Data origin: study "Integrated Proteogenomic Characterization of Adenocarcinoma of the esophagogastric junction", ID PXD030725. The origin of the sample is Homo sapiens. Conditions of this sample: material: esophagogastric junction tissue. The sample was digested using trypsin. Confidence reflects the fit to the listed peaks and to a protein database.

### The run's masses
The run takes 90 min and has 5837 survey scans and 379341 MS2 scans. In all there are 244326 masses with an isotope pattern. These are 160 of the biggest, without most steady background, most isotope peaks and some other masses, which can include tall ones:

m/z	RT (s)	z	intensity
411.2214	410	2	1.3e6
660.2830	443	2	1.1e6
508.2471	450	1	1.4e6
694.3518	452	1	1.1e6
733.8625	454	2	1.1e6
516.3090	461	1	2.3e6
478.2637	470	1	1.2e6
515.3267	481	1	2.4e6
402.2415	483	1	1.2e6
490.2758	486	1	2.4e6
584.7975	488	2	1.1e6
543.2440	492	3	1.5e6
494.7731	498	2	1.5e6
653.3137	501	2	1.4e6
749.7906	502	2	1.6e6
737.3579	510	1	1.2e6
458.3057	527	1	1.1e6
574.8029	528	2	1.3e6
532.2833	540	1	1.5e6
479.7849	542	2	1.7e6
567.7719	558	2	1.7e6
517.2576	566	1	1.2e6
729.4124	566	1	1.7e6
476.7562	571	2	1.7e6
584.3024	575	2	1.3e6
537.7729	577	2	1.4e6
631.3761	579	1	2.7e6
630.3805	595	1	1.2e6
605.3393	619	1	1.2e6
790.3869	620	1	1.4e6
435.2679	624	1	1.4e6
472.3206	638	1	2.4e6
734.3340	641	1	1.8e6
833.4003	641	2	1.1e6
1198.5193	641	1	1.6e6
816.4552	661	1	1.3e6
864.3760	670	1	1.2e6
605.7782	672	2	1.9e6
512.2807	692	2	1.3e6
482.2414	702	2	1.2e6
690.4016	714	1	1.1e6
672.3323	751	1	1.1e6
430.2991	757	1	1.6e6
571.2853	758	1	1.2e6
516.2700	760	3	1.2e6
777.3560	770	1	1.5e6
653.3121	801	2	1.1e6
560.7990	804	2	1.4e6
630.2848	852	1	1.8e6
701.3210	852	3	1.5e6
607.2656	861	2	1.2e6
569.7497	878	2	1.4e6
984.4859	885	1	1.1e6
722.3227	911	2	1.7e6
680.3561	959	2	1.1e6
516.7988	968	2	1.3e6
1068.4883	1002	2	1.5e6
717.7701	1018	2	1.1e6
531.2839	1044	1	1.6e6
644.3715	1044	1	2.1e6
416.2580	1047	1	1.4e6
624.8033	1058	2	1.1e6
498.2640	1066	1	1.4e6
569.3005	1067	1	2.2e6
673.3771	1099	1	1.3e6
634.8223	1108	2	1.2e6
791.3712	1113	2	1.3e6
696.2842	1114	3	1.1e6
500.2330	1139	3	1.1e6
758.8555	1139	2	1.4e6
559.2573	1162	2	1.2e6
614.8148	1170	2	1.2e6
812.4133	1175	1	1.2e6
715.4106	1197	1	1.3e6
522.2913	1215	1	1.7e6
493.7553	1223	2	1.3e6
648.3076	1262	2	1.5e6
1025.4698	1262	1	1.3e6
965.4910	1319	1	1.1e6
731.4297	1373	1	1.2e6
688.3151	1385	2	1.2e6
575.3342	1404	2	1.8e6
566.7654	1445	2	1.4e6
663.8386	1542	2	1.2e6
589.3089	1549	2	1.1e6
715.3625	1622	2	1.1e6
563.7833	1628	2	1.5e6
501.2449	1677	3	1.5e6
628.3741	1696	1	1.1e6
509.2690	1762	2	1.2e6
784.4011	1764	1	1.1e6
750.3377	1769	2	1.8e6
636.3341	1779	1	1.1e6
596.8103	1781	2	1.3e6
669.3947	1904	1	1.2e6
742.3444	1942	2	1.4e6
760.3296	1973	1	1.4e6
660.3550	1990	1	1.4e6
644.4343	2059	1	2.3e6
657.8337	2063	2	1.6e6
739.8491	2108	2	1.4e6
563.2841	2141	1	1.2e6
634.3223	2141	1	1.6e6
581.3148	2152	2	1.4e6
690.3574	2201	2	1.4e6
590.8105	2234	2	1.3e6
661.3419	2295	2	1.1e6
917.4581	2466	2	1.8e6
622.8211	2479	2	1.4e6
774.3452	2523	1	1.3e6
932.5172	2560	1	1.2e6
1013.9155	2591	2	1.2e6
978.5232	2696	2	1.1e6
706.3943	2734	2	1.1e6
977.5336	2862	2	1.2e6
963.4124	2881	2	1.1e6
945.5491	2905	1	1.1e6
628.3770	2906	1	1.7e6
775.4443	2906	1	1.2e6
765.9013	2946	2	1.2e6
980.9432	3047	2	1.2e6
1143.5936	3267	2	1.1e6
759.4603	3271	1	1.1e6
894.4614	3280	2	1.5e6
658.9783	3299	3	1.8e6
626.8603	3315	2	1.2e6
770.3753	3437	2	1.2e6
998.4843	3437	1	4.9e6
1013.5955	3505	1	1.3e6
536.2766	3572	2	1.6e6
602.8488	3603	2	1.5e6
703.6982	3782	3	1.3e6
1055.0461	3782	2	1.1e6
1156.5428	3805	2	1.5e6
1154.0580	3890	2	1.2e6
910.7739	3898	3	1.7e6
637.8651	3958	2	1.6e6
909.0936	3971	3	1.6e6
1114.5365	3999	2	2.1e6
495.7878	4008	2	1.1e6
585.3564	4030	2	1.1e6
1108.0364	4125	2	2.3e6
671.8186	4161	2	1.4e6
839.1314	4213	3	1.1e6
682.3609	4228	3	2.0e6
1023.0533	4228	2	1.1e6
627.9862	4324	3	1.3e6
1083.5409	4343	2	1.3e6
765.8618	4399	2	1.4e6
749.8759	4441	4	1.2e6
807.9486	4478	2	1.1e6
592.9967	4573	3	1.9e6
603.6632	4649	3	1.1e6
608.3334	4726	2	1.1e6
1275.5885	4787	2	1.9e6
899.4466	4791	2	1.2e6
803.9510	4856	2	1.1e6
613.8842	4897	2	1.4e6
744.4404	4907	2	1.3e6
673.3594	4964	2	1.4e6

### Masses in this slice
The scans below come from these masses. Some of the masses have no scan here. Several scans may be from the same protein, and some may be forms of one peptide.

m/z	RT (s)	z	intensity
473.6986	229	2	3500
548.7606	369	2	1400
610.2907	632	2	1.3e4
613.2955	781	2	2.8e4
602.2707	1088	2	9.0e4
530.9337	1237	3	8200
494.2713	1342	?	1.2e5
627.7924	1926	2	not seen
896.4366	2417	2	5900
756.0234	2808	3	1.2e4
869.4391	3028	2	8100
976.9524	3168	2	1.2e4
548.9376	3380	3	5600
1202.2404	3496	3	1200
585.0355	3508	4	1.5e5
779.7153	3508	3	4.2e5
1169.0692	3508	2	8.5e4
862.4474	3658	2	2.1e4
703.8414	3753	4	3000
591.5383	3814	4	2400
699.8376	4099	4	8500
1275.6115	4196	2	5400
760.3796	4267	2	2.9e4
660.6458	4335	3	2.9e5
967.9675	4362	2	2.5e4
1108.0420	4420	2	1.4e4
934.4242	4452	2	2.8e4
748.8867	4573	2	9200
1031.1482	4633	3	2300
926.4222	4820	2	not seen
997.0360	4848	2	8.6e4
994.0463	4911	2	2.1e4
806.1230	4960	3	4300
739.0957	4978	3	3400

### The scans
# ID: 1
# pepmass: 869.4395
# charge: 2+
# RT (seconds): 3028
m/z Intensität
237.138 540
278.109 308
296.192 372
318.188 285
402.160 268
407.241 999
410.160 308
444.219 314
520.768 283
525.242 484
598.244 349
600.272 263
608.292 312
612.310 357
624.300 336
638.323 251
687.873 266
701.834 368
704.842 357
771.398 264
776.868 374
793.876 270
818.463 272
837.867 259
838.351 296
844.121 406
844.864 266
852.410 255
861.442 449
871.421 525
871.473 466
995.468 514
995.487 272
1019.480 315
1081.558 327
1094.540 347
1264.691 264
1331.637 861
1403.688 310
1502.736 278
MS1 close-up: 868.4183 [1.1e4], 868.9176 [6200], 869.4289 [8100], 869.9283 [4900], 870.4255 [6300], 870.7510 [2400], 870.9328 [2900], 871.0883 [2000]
Ions assigned: y11+ (1331.637); y12++ (701.834); b2+ (237.138); b4+ (407.241); b3-H2O+ (318.188)
Leading candidate: HVVAPMVDQSELAWR
Probability correct: 0.60
Protein: tRNA-dihydrouridine(16/17) synthase [NAD(P)(+)]-like (DUS1L, Q6P1R4), if the peptide is right

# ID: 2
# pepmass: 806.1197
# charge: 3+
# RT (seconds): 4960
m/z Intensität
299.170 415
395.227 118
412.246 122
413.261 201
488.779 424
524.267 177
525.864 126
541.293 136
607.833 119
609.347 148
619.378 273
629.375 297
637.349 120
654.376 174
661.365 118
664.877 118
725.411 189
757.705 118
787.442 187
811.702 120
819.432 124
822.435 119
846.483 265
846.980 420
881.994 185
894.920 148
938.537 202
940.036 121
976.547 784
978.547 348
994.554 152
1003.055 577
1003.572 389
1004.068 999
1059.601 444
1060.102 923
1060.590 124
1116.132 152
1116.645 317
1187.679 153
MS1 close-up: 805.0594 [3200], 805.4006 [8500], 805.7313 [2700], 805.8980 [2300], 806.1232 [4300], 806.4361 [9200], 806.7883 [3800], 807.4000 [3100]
Ions assigned: y5+ (619.378); y8+ (976.547); y8++ (488.779); y15++ (846.483); y16++ (881.994); y17++ (938.537); y18++ (1003.055); y19++ (1059.601); y20++ (1116.132); b3+ (299.170); b5+ (541.293); b6+ (654.376); b7+ (725.411); y18-NH3++ (994.554); b4-NH3+ (395.227); b5-NH3+ (524.267); b6-NH3+ (637.349); y15++ 13C (846.980); y19++ 13C (1060.102)
Leading candidate: ANLLEIAPHLSAPLPIM(ox)LPVYK
Probability correct: 0.90
Protein: Glycerol-3-phosphate dehydrogenase, mitochondrial (GPD2, P43304)

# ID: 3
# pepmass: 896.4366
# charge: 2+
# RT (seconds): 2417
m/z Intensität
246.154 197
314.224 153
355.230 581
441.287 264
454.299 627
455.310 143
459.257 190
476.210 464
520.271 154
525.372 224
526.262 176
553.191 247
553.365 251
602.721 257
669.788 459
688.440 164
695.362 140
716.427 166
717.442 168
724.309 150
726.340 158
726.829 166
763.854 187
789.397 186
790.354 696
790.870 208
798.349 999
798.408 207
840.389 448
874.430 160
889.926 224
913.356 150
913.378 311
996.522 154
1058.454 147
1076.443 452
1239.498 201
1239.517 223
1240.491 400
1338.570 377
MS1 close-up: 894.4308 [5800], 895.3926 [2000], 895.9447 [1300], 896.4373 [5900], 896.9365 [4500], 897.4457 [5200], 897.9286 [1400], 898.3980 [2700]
Ions assigned: y2+ (246.154); y4+ (476.210); y7+ (798.349); y8+ (913.378); y9+ (1076.443); y10+ (1239.498); y11+ (1338.570); y11++ (669.788); y12++ (726.340); y14++ (790.354); b5+ (454.299); b6+ (553.365); b7+ (716.427); y6-NH3+ (724.309); a6+ (525.372); a7+ (688.440)
Leading candidate: LVGAIVYYDGQHN(deam)DAR
Probability correct: 0.95
Protein: Glycerol-3-phosphate dehydrogenase, mitochondrial (GPD2, P43304)

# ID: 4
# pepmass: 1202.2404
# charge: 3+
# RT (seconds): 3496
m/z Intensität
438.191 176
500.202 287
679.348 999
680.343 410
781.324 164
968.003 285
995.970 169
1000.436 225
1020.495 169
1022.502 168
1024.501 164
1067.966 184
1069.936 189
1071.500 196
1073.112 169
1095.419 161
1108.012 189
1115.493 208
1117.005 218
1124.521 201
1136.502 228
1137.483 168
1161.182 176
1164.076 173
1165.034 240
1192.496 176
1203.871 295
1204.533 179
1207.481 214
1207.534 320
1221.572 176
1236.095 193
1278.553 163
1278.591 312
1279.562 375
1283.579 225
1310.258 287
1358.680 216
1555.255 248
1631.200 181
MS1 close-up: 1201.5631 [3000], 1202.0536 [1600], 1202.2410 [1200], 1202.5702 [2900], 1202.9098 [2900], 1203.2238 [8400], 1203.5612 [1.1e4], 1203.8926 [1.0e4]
Ions assigned: y13++ (679.348); y19++ (1022.502); y22++ (1164.076); b10+ (1136.502); b11+ (1207.534); b12+ (1278.553); b20++ (1067.966); b21++ (1124.521); y20-NH3++ (1071.500); b21-H2O++ (1115.493)
Leading candidate: HQQEQEAEGVAAPADPEM(ox)VTLPLQPSSTMGQVGR
Probability correct: 0.60
Protein: Bcl-2 homologous antagonist/killer (BAK1, Q16611), if the peptide is right

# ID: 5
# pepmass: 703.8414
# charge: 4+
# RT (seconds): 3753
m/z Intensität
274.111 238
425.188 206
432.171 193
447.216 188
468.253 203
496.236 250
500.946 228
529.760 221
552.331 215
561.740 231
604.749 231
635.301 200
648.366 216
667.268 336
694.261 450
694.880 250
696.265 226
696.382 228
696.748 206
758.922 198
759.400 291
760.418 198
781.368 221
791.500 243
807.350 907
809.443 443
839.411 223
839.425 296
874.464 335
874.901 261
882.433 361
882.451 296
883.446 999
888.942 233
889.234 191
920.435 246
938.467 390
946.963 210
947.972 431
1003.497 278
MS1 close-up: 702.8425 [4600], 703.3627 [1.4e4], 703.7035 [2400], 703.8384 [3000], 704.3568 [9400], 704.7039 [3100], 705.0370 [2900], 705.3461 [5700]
Ions assigned: y5+ (648.366); y7+ (874.464); y12++ (694.880); y13++ (758.922); y15++ (882.451); y16++ (946.963); y17++ (1003.497); b3+ (432.171); b5+ (694.261); b6+ (807.350); b7+ (920.435); y6-H2O+ (759.400); y16-NH3++ (938.467)
Leading candidate: M(ox)HFDFLIESC(cam)QVGMVKPEPQIYK
Probability correct: 0.90
Protein: Bifunctional epoxide hydrolase 2 (EPHX2, P34913)

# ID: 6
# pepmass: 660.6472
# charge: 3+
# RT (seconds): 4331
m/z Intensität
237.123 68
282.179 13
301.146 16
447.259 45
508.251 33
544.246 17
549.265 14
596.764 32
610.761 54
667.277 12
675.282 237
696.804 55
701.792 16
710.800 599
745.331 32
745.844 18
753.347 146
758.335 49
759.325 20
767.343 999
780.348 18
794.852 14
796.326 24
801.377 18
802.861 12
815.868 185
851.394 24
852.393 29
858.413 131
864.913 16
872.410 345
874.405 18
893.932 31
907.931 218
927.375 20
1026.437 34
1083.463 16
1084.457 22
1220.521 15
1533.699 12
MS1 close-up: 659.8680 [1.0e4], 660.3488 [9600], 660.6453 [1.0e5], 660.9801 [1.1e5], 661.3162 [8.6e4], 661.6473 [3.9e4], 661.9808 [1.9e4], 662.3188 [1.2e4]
Ions assigned: y2+ (237.123); y4+ (447.259); b3+ (301.146); b5+ (549.265); b7+ (796.326); b8+ (927.375); b9+ (1026.437); b10+ (1083.463); b11+ (1220.521); b11++ (610.761); b12++ (675.282); b13++ (710.800); b14++ (767.343); b15++ (815.868); b16++ (872.410); b17++ (907.931); b13-H2O++ (701.792); b14-H2O++ (758.335); int(ALP) (282.179)
Leading candidate: KGDTFSC(cam)MVGHEALPLAF
Probability correct: 0.99
Protein: Immunoglobulin heavy constant alpha 1 (IGHA1, P01876)

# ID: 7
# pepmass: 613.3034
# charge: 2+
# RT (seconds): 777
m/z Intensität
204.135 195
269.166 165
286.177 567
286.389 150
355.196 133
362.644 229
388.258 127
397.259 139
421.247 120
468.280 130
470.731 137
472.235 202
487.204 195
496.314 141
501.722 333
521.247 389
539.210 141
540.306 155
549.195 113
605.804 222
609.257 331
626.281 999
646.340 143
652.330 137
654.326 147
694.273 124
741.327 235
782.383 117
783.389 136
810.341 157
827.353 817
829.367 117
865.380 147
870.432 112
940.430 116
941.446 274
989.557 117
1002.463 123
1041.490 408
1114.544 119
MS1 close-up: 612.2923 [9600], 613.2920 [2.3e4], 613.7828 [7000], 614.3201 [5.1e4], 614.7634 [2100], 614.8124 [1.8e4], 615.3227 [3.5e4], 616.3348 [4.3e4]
Ions assigned: y5+ (626.281); y7+ (827.353); y8+ (940.430); y8++ (470.731); y9+ (1041.490); y9++ (521.247); b3+ (286.177); y5-NH3+ (609.257); y7-NH3+ (810.341); b5-H2O+ (468.280)
Leading candidate: ALTISNPHGC(cam)R
Probability correct: 0.90
Protein: Interferon regulatory factor 5 (IRF5, Q13568)

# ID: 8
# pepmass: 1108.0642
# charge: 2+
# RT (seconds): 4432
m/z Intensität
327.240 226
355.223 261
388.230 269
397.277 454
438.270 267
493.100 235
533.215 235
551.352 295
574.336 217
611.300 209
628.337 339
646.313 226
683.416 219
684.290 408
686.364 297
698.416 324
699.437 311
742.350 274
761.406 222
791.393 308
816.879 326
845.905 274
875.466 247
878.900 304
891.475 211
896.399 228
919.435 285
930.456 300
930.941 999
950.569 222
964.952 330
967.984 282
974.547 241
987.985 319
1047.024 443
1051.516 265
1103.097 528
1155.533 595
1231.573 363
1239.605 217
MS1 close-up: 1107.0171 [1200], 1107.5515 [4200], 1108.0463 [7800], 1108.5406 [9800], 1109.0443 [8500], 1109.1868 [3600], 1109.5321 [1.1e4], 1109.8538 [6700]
Ions assigned: y5+ (646.313); y7+ (919.435); y16++ (930.941); b6+ (551.352); b7+ (698.416)
Leading candidate: AVAIPVFAN(deam)GNIQC(cam)LQDVER
Probability correct: 0.30
Close rivals: AVAIPVFANGN(deam)IQC(cam)LQDVER (prob. 0.05); AVAIPVFANGNIQC(cam)LQDVER with an M+1 precursor (prob. 0.05)
Protein: tRNA-dihydrouridine(16/17) synthase [NAD(P)(+)]-like (DUS1L, Q6P1R4), if the peptide is right

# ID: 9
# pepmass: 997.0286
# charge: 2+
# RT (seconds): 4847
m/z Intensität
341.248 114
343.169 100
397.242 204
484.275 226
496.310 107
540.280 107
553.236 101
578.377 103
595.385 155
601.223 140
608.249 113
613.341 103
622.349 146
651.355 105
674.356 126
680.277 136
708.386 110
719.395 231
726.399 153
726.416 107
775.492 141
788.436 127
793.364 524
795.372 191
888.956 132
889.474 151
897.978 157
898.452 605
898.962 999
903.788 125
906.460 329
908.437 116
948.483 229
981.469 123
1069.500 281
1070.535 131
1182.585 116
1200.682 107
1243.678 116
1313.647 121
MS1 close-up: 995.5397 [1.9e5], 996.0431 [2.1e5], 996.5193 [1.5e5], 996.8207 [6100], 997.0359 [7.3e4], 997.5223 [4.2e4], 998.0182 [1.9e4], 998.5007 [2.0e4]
Ions assigned: y5+ (680.277); y6+ (793.364); y7+ (906.460); y8+ (1069.500); y9+ (1182.585); y15++ (897.978); b6+ (595.385); b11+ (1200.682); y15-H2O++ (888.956); int(PVSL) (397.242); int(PVSLS) (484.275)
Leading candidate: VVPVSLSELYLLQC(cam)NMK
Probability correct: 0.90
Protein: Protein TANC1 (TANC1, Q9C0D5)

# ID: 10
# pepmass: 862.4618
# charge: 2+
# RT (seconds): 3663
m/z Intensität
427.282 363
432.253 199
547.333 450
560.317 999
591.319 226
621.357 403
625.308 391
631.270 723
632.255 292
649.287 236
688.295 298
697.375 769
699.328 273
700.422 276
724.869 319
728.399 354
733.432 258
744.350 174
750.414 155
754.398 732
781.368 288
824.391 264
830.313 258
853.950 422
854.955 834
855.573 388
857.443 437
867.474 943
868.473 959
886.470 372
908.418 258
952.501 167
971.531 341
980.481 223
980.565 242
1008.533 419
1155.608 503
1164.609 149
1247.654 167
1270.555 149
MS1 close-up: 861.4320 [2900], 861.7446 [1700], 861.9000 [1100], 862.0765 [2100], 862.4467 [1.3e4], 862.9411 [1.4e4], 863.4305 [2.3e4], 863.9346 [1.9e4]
Ions assigned: y4+ (432.253); y6+ (560.317); y7+ (697.375); y8+ (754.398); y9+ (867.474); y10+ (980.565); y11++ (547.333); b5+ (631.270); b6+ (744.350); b7+ (857.443); b10+ (1164.609); b8-H2O+ (952.501); p-NH3++ (853.950); y9+ 13C (868.473)
Leading candidate: LEVC(cam)ELLLGHGAAVSR
Probability correct: 0.90
Protein: Protein TANC1 (TANC1, Q9C0D5)

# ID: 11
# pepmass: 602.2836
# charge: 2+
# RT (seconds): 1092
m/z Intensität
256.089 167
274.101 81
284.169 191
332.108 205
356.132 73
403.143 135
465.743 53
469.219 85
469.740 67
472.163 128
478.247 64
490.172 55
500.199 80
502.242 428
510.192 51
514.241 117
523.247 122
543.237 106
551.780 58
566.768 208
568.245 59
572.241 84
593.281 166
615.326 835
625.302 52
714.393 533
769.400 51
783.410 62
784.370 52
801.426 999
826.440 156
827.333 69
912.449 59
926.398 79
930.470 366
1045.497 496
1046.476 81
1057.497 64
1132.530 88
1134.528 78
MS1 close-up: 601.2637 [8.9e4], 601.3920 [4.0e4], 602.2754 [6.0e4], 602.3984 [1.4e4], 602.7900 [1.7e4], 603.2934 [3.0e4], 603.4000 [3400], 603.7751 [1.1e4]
Ions assigned: y2+ (284.169); y4+ (502.242); y5+ (615.326); y6+ (714.393); y7+ (801.426); y8+ (930.470); y8++ (465.743); y9+ (1045.497); y9++ (523.247); y10+ (1132.530); y10++ (566.768); b3+ (274.101); b4+ (403.143); b5+ (490.172); y7-H2O+ (783.410); y8-H2O+ (912.449); y9-H2O++ (514.241); b3-H2O+ (256.089); b5-H2O+ (472.163); p-H2O++ (593.281); int(SDE) (332.108); int(LSMH) (469.219)
Leading candidate: ASDESVLSMHK
Probability correct: 0.99
Protein: Bifunctional epoxide hydrolase 2 (EPHX2, P34913)

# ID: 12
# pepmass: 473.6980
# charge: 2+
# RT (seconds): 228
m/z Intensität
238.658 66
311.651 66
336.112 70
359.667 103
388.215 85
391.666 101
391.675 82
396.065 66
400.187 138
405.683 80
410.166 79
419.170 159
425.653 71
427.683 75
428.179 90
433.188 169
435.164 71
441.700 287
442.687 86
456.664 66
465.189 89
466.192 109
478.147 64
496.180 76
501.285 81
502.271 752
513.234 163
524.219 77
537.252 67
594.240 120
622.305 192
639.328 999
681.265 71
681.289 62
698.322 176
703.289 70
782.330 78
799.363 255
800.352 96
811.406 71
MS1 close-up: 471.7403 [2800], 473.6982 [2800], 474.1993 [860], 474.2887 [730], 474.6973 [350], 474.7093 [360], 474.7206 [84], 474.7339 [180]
Ions assigned: y4+ (502.271); y5+ (639.328); y6+ (799.363); y6++ (400.187); y5-NH3+ (622.305); y5-NH3++ (311.651); y6-NH3+ (782.330); y6-NH3++ (391.675); p-NH3++ (465.189)
Leading candidate: M(ox)C(cam)HNVNR
Probability correct: 0.90
Protein: GMP synthase [glutamine-hydrolyzing] (GMPS, P49915)

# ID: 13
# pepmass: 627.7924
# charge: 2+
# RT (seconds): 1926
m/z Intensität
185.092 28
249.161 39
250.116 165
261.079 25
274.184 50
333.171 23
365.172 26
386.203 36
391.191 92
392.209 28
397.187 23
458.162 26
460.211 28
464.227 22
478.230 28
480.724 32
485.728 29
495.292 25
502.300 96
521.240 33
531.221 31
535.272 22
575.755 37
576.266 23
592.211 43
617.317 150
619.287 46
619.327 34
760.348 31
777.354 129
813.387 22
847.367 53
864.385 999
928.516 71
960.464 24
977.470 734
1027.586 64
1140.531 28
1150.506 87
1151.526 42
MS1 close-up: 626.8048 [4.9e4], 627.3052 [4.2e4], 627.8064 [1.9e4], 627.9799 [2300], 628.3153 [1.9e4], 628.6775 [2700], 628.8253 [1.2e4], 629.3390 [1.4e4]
Ions assigned: y2+ (274.184); y4+ (502.300); y5+ (617.317); y6+ (777.354); y7+ (864.385); y8+ (977.470); y9+ (1140.531); b3+ (391.191); b4+ (478.230); y3-NH3+ (386.203); y7-NH3+ (847.367); y8-NH3+ (960.464); y8-NH3++ (480.724); b4-H2O+ (460.211); a2+ (250.116); p-NH3++ (619.287)
Leading candidate: NYLSC(cam)DVEVR
Probability correct: 0.99
Protein: Glycerol-3-phosphate dehydrogenase, mitochondrial (GPD2, P43304)

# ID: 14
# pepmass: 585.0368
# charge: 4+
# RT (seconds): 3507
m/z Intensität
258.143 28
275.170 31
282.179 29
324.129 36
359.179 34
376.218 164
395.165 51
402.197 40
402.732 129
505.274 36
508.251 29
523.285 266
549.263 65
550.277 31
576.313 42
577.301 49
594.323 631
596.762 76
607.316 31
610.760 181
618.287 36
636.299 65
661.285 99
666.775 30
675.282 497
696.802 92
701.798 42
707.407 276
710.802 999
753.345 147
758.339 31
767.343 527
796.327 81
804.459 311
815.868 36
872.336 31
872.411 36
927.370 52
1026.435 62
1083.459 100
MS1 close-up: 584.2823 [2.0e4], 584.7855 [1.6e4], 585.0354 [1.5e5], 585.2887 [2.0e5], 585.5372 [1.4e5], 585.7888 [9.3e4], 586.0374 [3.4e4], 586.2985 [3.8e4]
Against scan 6, this peptide measures about 357.20 Da heavier. The peaks in common include that scan's b9+, b10+, b11++, b12++, b13++, b14++, b15++ and b16++. Shifted by that mass: that scan's y2+ to 594.323 (y5+ here), y4+ to 804.459 (y7+ here).
Ions assigned: y2+ (275.170); y3+ (376.218); y4+ (523.285); y5+ (594.323); y6+ (707.407); y7+ (804.459); y7++ (402.732); b4+ (402.197); b5+ (549.263); b6+ (636.299); b7+ (796.327); b8+ (927.370); b9+ (1026.435); b10+ (1083.459); b11++ (610.760); b12++ (675.282); b13++ (710.802); b14++ (767.343); b15++ (815.868); b16++ (872.411); y2-NH3+ (258.143); y4-H2O+ (505.274); y5-H2O+ (576.313); y5-NH3+ (577.301); b6-H2O+ (618.287); b12-NH3++ (666.775); b13-H2O++ (701.798); b14-H2O++ (758.339); int(ALP) (282.179); int(GHE) (324.129); int(GHEA) (395.165)
Leading candidate: KGDTFSC(cam)MVGHEALPLAFTQK
Probability correct: 0.99
Protein: Immunoglobulin heavy constant alpha 1 (IGHA1, P01876)

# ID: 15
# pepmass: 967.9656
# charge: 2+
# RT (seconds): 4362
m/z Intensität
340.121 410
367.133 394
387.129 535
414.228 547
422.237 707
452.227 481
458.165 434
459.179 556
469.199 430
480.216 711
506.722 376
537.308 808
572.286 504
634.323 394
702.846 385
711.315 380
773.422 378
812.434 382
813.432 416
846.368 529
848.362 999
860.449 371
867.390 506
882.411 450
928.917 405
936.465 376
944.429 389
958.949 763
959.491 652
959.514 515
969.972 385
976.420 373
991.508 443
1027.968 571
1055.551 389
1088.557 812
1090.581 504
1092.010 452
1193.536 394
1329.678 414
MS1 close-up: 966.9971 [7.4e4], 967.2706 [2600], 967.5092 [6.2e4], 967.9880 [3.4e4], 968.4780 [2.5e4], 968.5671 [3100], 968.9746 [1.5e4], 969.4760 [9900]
Ions assigned: y3+ (422.237); y6+ (812.434); y7+ (959.491); y10+ (1329.678); b7+ (848.362); b8+ (976.420); b4-H2O+ (459.179); p-H2O++ (958.949)
Leading candidate: M(ox)VTEEEIQFYVQQFK
Probability correct: 0.90
Protein: Bifunctional epoxide hydrolase 2 (EPHX2, P34913)

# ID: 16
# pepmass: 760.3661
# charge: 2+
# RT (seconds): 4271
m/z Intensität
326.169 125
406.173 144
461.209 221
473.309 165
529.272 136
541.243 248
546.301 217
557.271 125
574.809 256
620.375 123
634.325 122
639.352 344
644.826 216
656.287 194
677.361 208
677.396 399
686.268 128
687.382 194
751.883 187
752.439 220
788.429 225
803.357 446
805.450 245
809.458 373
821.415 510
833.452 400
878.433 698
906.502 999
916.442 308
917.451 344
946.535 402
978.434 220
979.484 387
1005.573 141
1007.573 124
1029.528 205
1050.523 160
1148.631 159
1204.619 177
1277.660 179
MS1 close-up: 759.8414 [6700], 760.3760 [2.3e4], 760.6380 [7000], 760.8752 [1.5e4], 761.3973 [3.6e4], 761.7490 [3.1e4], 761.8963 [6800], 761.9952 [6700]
Ions assigned: y7+ (821.415); y8+ (878.433); y9+ (979.484); y10+ (1050.523); b5+ (541.243)
Leading candidate: C(cam)VIN(-nh3)ATGPFTDSVR
Probability correct: 0.35
Protein: Glycerol-3-phosphate dehydrogenase, mitochondrial (GPD2, P43304), if the peptide is right

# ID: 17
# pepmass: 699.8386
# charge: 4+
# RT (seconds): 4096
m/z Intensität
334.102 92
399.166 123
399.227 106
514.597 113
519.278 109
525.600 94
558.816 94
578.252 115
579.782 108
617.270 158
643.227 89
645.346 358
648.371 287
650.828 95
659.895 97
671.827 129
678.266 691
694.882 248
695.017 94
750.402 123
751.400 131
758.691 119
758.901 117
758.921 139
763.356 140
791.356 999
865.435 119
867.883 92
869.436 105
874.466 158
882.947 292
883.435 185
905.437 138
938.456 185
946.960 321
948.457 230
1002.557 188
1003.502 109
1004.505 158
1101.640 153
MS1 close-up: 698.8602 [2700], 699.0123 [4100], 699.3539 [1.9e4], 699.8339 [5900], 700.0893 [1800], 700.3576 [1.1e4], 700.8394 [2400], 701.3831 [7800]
Against scan 5, this peptide measures about 16.01 Da lighter. The peaks in common include scan 5's y5+, y7+, y12++, y13++, y16++ and y17++. Moved by the same mass: that scan's b5+ to 678.266, b6+ to 791.356.
Ions assigned: y5+ (648.371); y7+ (874.466); y8+ (1002.557); y9+ (1101.640); y11++ (645.346); y12++ (694.882); y13++ (758.921); y16++ (946.960); y17++ (1003.502); b5+ (678.266); b6+ (791.356); y13-NH3++ (750.402); y16-NH3++ (938.456); a6+ (763.356)
Leading candidate: MHFDFLIESC(cam)QVGMVKPEPQIYK
Probability correct: 0.90
Protein: Bifunctional epoxide hydrolase 2 (EPHX2, P34913)

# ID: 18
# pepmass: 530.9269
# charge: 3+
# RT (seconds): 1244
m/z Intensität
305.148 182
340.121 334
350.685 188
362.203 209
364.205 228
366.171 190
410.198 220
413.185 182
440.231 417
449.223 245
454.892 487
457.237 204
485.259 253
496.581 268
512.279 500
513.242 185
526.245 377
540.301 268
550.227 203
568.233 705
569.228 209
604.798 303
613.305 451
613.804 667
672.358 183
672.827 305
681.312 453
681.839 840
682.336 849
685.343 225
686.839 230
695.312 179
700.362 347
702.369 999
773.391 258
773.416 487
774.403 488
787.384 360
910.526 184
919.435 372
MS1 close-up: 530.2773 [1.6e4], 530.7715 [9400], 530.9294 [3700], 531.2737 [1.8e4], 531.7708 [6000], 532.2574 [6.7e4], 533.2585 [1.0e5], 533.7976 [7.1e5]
Ions assigned: y3+ (440.231); y5+ (702.369); y6+ (773.416); y8++ (512.279); y10++ (613.305); y11++ (681.839); y11+++ (454.892); b3+ (366.171); b5+ (568.233); b6+ (681.312); y5-NH3+ (685.343); y10-NH3++ (604.798); y11-H2O++ (672.827); b5-H2O+ (550.227); int(HSD) (340.121); y10++ 13C (613.804); y11++ 13C (682.336)
Leading candidate: DIHSDLHAYVQHR
Probability correct: 0.99
Protein: Protein TANC1 (TANC1, Q9C0D5)

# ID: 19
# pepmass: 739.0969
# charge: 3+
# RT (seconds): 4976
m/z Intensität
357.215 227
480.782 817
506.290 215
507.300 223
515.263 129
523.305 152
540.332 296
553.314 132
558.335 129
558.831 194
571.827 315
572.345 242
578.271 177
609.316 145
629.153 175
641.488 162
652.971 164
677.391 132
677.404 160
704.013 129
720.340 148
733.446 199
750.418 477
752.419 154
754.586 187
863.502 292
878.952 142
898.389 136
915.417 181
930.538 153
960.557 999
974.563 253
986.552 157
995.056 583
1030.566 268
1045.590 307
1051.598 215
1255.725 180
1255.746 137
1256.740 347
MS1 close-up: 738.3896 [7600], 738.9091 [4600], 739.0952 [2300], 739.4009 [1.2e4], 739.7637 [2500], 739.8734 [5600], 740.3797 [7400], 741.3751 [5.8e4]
Ions assigned: y4+ (506.290); y6+ (750.418); y7+ (863.502); y8+ (960.557); y8++ (480.782); y17++ (930.538); y18++ (995.056); y19++ (1051.598); b5+ (540.332); b9+ (974.563); b10+ (1045.590); b10++ (523.305); b11++ (571.827); b12+ (1255.746); b14++ (733.446); y18-NH3++ (986.552)
Leading candidate: LLEIAPHLSAPLPIMLPVYK
Probability correct: 0.99
Protein: Glycerol-3-phosphate dehydrogenase, mitochondrial (GPD2, P43304)

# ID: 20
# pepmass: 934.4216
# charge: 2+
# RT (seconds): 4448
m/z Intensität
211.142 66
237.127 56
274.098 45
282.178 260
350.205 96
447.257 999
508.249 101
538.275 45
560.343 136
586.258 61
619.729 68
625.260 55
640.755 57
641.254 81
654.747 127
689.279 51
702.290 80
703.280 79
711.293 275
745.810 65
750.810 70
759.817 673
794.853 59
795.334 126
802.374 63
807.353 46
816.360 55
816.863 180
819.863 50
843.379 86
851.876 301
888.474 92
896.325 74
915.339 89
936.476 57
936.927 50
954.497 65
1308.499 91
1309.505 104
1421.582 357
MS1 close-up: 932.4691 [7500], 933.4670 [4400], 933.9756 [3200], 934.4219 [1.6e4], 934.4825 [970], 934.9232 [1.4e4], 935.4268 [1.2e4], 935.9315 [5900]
Relative to scan 6, this peptide measures about 112.09 Da lighter. The peaks in common include that scan's y2+ and y4+. Shifted by that mass, divided by the ion's charge: that scan's b13++ to 654.747 (b12++ here), b14++ to 711.293 (b13++ here), b15++ to 759.817 (b14++ here), b16++ to 816.360 (b15++ here), b17++ to 851.876 (b16++ here).
Ions assigned: y2+ (237.127); y3+ (350.205); y4+ (447.257); y5+ (560.343); y9+ (954.497); b12+ (1308.499); b12++ (654.747); b13+ (1421.582); b13++ (711.293); b14++ (759.817); b15++ (816.360); b16++ (851.876); y9-H2O+ (936.476); b8-H2O+ (896.325); b13-H2O++ (702.290); b14-H2O++ (750.810); b15-H2O++ (807.353); int(LP) (211.142); int(ALP) (282.178); b12+ 13C (1309.505)
Leading candidate: GDTFSC(cam)M(ox)VGHEALPLAF
Probability correct: 0.90
Protein: Immunoglobulin heavy constant alpha 1 (IGHA1, P01876)

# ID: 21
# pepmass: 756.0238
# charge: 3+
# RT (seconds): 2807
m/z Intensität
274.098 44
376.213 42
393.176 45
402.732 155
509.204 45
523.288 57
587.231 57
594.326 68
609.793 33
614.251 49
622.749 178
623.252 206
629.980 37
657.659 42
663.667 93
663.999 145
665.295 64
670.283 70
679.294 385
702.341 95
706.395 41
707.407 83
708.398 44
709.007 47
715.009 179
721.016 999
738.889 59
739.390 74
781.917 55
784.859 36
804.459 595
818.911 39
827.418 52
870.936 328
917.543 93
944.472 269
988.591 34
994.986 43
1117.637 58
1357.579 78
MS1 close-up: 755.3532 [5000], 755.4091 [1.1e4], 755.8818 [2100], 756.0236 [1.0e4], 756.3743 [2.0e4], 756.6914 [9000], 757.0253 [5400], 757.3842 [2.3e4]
Ions assigned: y3+ (376.213); y4+ (523.288); y5+ (594.326); y6+ (707.407); y7+ (804.459); y7++ (402.732); y8+ (917.543); y9+ (988.591); y10+ (1117.637)
Leading candidate: (cam)-GDTFSC(cam)MVGHEALPLAFTQK
Probability correct: 0.25
Close rivals: GDTFSC(cam)MVGH(cam)EALPLAFTQK (prob. 0.05); GDTFSC(cam)M(cam)VGHEALPLAFTQK (prob. 0.05)
Protein: Immunoglobulin heavy constant alpha 1 (IGHA1, P01876), if the peptide is right

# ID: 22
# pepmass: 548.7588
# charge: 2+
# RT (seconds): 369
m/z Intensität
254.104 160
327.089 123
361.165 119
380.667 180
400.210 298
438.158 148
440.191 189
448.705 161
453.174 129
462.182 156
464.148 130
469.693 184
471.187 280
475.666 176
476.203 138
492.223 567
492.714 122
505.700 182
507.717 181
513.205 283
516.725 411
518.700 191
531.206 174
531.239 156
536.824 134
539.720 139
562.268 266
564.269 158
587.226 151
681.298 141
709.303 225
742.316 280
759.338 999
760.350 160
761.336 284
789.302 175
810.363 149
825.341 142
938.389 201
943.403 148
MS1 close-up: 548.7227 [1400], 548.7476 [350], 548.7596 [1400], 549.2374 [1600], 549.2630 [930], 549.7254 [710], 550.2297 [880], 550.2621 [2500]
Ions assigned: y6+ (759.338); y7++ (448.705); y8++ (492.223); y6-NH3+ (742.316); y7-NH3++ (440.191); b6-H2O+ (681.298)
Leading candidate: LSHMETHNK
Probability correct: 0.90
Protein: Beta-1,4-N-acetylgalactosaminyltransferase 3 (B4GALNT3, Q6L9W6)

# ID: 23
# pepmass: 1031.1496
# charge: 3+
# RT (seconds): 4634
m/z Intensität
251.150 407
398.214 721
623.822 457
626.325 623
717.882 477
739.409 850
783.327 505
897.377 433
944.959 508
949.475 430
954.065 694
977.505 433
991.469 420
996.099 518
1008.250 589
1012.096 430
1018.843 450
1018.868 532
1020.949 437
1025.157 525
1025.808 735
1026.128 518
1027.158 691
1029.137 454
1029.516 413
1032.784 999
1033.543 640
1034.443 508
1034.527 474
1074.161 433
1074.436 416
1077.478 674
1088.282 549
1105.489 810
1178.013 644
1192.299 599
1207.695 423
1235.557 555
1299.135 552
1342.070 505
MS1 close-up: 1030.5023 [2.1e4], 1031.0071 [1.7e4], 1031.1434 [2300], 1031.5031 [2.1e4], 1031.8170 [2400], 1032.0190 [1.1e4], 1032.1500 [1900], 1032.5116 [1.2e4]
Ions assigned: b2+ (251.150); b3+ (398.214); b5+ (626.325); b6+ (739.409); b18++ (991.469)
Leading candidate: LHFVELGSGPAVC(cam)LC(cam)HGFPESWYSWR
Probability correct: 0.60
Protein: Bifunctional epoxide hydrolase 2 (EPHX2, P34913), if the peptide is right

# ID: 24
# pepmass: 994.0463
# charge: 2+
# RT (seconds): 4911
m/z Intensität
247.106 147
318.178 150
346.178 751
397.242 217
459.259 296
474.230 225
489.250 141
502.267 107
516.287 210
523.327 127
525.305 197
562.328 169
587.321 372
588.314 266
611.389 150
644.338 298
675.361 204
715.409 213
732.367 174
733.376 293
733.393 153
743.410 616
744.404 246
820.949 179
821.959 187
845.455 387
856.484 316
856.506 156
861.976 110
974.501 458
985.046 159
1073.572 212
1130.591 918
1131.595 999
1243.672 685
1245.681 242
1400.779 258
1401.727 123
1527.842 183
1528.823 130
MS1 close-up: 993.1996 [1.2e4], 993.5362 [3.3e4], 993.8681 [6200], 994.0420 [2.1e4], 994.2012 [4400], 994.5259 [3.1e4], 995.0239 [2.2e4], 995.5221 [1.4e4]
Ions assigned: none
Leading candidate: no confident match
Some peaks fit a peptide that may have been co-isolated: M(ox)VVIGAGVIGVELGSVWQR, 2+, precursor 993.55. Ions: b3+ (346.178); b5+ (516.287); b6+ (587.321); y5+ (675.361); b8+ (743.410); y8+ (974.501); y9+ (1073.572); y10+ (1130.591); y11+ (1243.672)

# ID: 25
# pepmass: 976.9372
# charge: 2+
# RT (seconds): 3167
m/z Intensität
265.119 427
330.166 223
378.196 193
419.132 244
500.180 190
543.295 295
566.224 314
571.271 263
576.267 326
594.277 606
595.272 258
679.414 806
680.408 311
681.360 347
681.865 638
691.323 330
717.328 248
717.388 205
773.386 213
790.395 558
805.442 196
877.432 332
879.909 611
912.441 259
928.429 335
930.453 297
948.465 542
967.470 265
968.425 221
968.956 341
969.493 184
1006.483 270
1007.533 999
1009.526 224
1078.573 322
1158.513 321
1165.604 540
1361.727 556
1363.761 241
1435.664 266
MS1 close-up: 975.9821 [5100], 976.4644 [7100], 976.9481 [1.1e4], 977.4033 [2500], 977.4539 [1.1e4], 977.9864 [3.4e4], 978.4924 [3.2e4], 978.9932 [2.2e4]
Ions assigned: y7+ (717.388); y13+ (1435.664); b5+ (419.132); p-NH3++ (968.425)
Leading candidate: GGGSC(cam)VLC(cam)C(cam)GDLEATALGR
Probability correct: 0.60
Protein: E3 ubiquitin-protein ligase ZNF598 (ZNF598, Q86UK7), if the peptide is right

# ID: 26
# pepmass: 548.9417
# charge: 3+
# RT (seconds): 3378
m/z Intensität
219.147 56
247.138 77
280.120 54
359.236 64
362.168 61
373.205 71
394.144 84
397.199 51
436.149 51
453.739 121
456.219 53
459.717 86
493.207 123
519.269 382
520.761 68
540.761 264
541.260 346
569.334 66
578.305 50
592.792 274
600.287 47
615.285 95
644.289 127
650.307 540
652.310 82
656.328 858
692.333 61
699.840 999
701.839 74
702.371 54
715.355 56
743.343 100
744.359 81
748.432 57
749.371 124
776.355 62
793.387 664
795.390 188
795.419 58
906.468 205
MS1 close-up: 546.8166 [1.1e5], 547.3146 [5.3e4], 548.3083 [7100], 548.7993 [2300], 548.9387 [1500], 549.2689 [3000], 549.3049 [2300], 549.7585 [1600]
Ions assigned: y3+ (359.236); y4+ (519.269); y5+ (656.328); y6+ (793.387); y6++ (397.199); y7+ (906.468); y7++ (453.739); y9++ (592.792); y10++ (650.307); y11++ (699.840); y12++ (749.371); y6-NH3+ (776.355); a2+ (219.147); int(VDF) (362.168); int(DFM) (394.144); int(VDFM) (493.207)
Leading candidate: FVVDFMLHHC(cam)IAR
Probability correct: 0.99
Protein: Bcl-2 homologous antagonist/killer (BAK1, Q16611)

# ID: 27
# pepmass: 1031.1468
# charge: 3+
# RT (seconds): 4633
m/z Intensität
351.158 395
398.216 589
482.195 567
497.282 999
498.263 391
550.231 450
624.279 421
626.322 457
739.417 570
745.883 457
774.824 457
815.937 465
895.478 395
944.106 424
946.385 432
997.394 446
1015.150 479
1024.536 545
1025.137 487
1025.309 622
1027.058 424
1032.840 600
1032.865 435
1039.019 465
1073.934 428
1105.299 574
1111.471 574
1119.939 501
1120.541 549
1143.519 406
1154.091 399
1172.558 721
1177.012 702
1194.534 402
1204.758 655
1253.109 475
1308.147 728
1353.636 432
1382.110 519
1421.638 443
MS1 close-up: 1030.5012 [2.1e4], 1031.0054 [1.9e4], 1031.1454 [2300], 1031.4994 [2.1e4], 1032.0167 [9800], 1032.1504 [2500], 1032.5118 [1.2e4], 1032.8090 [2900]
Ions assigned: y20++ (1177.012); b3+ (398.216); b4+ (497.282); b5+ (626.322); b6+ (739.417); p-H2O+++ (1025.137)
Leading candidate: LHFVELGSGPAVC(cam)LC(cam)HGFPESWYSWR
Probability correct: 0.60
Protein: Bifunctional epoxide hydrolase 2 (EPHX2, P34913), if the peptide is right

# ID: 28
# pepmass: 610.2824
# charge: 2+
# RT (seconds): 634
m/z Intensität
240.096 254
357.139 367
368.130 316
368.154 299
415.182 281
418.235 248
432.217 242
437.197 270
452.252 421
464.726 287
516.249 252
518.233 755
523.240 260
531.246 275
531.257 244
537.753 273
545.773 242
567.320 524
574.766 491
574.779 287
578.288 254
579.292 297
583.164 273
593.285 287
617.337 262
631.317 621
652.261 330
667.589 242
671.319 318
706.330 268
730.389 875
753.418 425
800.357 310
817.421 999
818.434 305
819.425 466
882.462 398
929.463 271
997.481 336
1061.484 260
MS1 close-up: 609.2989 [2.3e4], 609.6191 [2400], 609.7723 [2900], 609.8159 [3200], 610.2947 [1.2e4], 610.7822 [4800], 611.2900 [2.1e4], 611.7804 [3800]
Relative to scan 11, this peptide measures about 16.00 Da heavier. Moved by the same mass: that scan's y4+ to 518.233, y5+ to 631.317, y6+ to 730.389, y7+ to 817.421, y9+ to 1061.484.
Ions assigned: y4+ (518.233); y5+ (631.317); y6+ (730.389); y7+ (817.421); y9+ (1061.484); y9++ (531.246); y10++ (574.766); y5-CH4SO+ (567.320); y7-CH4SO+ (753.418); y8-CH4SO+ (882.462); y8-H2O++ (464.726); y9-CH4SO+ (997.481)
Leading candidate: ASDESVLSM(ox)HK
Probability correct: 0.99
Protein: Bifunctional epoxide hydrolase 2 (EPHX2, P34913)

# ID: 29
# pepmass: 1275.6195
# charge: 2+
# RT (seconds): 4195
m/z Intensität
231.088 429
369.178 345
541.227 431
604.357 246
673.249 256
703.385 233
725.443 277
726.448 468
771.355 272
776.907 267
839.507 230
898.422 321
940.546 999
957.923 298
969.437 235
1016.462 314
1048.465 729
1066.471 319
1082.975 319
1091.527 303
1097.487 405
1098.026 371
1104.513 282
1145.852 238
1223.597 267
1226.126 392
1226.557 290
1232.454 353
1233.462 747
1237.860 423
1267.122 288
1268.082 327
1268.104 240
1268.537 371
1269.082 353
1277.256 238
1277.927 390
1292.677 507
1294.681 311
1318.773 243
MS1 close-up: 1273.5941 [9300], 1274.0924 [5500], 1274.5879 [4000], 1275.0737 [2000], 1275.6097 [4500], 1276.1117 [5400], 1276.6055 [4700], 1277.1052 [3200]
Ions assigned: y6+ (673.249); y11+ (1232.454); b7+ (725.443); b8+ (839.507); b9+ (940.546); b13+ (1318.773); p-NH3++ (1267.122)
Leading candidate: VTGIQLLNTPAPLPTSC(cam)NPSDMSH
Probability correct: 0.60
Protein: Bifunctional epoxide hydrolase 2 (EPHX2, P34913), if the peptide is right

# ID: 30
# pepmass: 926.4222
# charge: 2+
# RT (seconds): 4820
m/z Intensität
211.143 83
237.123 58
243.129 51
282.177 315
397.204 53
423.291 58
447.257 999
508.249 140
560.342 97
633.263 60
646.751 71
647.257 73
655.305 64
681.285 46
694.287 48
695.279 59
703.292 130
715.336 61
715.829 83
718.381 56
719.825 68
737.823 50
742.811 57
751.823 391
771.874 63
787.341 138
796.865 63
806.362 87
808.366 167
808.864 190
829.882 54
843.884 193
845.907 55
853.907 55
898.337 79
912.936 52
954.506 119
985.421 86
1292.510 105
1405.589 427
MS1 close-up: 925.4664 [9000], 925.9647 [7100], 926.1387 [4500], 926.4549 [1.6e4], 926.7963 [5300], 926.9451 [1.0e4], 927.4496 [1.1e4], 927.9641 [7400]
Relative to scan 20, the neutral mass is about 16.00 Da lighter. Shared peaks include that scan's y2+, y4+, y5+ and y9+. Shifted by that mass, divided by the ion's charge: scan 20's b12+ to 1292.510, b12++ to 646.751, b13+ to 1405.589, b13++ to 703.292, b14++ to 751.823.
Ions assigned: y2+ (237.123); y4+ (447.257); y5+ (560.342); y9+ (954.506); b8+ (898.337); b12+ (1292.510); b12++ (646.751); b13+ (1405.589); b13++ (703.292); b14++ (751.823); b15++ (808.366); b16++ (843.884); b13-H2O++ (694.287); b14-H2O++ (742.811); int(LP) (211.143); b12++ 13C (647.257); b15++ 13C (808.864)
Leading candidate: GDTFSC(cam)MVGHEALPLAF
Probability correct: 0.90
Protein: Immunoglobulin heavy constant alpha 1 (IGHA1, P01876)

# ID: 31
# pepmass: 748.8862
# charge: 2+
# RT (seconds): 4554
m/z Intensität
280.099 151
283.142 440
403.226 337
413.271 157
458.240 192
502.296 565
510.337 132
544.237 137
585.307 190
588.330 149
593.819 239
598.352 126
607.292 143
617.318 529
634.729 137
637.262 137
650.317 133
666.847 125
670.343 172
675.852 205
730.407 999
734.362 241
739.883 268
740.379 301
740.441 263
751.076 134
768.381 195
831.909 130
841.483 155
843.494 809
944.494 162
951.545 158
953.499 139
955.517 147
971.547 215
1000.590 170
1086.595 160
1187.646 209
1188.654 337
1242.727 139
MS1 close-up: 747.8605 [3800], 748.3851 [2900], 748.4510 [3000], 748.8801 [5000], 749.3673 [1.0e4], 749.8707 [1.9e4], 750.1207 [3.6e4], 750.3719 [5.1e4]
Ions assigned: y3+ (403.226); y4+ (502.296); y5+ (617.318); y6+ (730.407); y7+ (843.494); y8+ (971.547); y10++ (593.819); y10-NH3++ (585.307); y11-NH3++ (666.847); b5-NH3+ (637.262); a2+ (283.142); p-H2O++ (739.883); p-NH3++ (740.379)
Leading candidate: FYTNQLLDVLDR
Probability correct: 0.99
Protein: Interferon regulatory factor 5 (IRF5, Q13568)

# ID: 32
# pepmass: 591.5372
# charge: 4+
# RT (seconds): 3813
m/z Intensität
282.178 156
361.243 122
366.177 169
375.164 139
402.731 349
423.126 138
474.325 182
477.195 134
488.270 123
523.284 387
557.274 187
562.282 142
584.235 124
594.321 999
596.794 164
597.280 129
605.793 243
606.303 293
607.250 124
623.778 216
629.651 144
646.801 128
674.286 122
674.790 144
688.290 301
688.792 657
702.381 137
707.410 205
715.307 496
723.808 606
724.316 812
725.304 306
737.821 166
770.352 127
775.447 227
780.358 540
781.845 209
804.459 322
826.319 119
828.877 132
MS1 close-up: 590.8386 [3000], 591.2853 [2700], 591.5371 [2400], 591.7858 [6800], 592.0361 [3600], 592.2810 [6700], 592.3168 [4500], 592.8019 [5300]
Ions assigned: none
Leading candidate: unknown

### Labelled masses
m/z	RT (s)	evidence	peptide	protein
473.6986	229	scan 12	M(ox)C(cam)HNVNR	GMPS
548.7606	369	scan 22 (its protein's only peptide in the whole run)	LSHMETHNK	B4GALNT3 (rests on one peptide)
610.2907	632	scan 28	ASDESVLSM(ox)HK	EPHX2
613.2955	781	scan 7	ALTISNPHGC(cam)R	IRF5
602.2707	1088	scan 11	ASDESVLSMHK	EPHX2
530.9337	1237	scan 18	DIHSDLHAYVQHR	TANC1
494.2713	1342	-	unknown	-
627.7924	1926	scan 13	NYLSC(cam)DVEVR	GPD2
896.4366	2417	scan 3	LVGAIVYYDGQHN(deam)DAR	GPD2
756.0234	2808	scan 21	(cam)-GDTFSC(cam)MVGHEALPLAFTQK (only a guess)	IGHA1, if the peptide is right
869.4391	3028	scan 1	HVVAPMVDQSELAWR (uncertain)	DUS1L, if the peptide is right
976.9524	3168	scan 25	GGGSC(cam)VLC(cam)C(cam)GDLEATALGR (uncertain)	ZNF598, if the peptide is right
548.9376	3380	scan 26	FVVDFMLHHC(cam)IAR	BAK1
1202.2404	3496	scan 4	HQQEQEAEGVAAPADPEM(ox)VTLPLQPSSTMGQVGR (uncertain)	BAK1, if the peptide is right
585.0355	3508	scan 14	KGDTFSC(cam)MVGHEALPLAFTQK	IGHA1
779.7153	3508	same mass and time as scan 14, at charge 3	KGDTFSC(cam)MVGHEALPLAFTQK	IGHA1
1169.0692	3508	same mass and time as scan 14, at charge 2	KGDTFSC(cam)MVGHEALPLAFTQK	IGHA1
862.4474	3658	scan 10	LEVC(cam)ELLLGHGAAVSR	TANC1
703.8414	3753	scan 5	M(ox)HFDFLIESC(cam)QVGMVKPEPQIYK	EPHX2
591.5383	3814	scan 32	unknown	-
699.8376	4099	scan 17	MHFDFLIESC(cam)QVGMVKPEPQIYK	EPHX2
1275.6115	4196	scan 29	VTGIQLLNTPAPLPTSC(cam)NPSDMSH (uncertain)	EPHX2, if the peptide is right
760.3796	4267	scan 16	C(cam)VIN(-nh3)ATGPFTDSVR (only a guess)	GPD2, if the peptide is right
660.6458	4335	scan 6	KGDTFSC(cam)MVGHEALPLAF	IGHA1
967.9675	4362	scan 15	M(ox)VTEEEIQFYVQQFK	EPHX2
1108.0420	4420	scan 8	AVAIPVFAN(deam)GNIQC(cam)LQDVER (only a guess)	DUS1L, if the peptide is right
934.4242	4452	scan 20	GDTFSC(cam)M(ox)VGHEALPLAF	IGHA1
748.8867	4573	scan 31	FYTNQLLDVLDR	IRF5
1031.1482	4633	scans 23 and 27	LHFVELGSGPAVC(cam)LC(cam)HGFPESWYSWR (uncertain)	EPHX2, if the peptide is right
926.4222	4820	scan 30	GDTFSC(cam)MVGHEALPLAF	IGHA1
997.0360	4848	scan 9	VVPVSLSELYLLQC(cam)NMK	TANC1
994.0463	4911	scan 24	unknown	-
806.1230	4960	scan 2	ANLLEIAPHLSAPLPIM(ox)LPVYK	GPD2
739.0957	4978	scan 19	LLEIAPHLSAPLPIMLPVYK	GPD2

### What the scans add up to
- Scans 2, 3, 13 and 19: 4 peptides of Glycerol-3-phosphate dehydrogenase, mitochondrial (GPD2, P43304). These scans cover residues 145-166, 212-227 and 381-390 of its 727 residues. Scan 16 may belong here too.
- Scans 5, 11, 15, 17 and 28: 3 peptides of Bifunctional epoxide hydrolase 2 (EPHX2, P34913). These scans cover residues 145-167, 411-421 and 441-455 of its 555 residues. Scans 23, 27 and 29 may belong here too.
- Scans 6, 14, 20 and 30: 3 peptides of Immunoglobulin heavy constant alpha 1 (IGHA1, P01876). These scans cover residues 307-327 of its 398 residues. Scan 21 may belong here too.
- Scans 7 and 31: 2 peptides of Interferon regulatory factor 5 (IRF5, Q13568). These scans cover residues 263-273 and 312-323 of its 498 residues.
- Scans 9, 10 and 18: 3 peptides of Protein TANC1 (TANC1, Q9C0D5). These scans cover residues 655-667, 728-744 and 1092-1107 of its 1861 residues.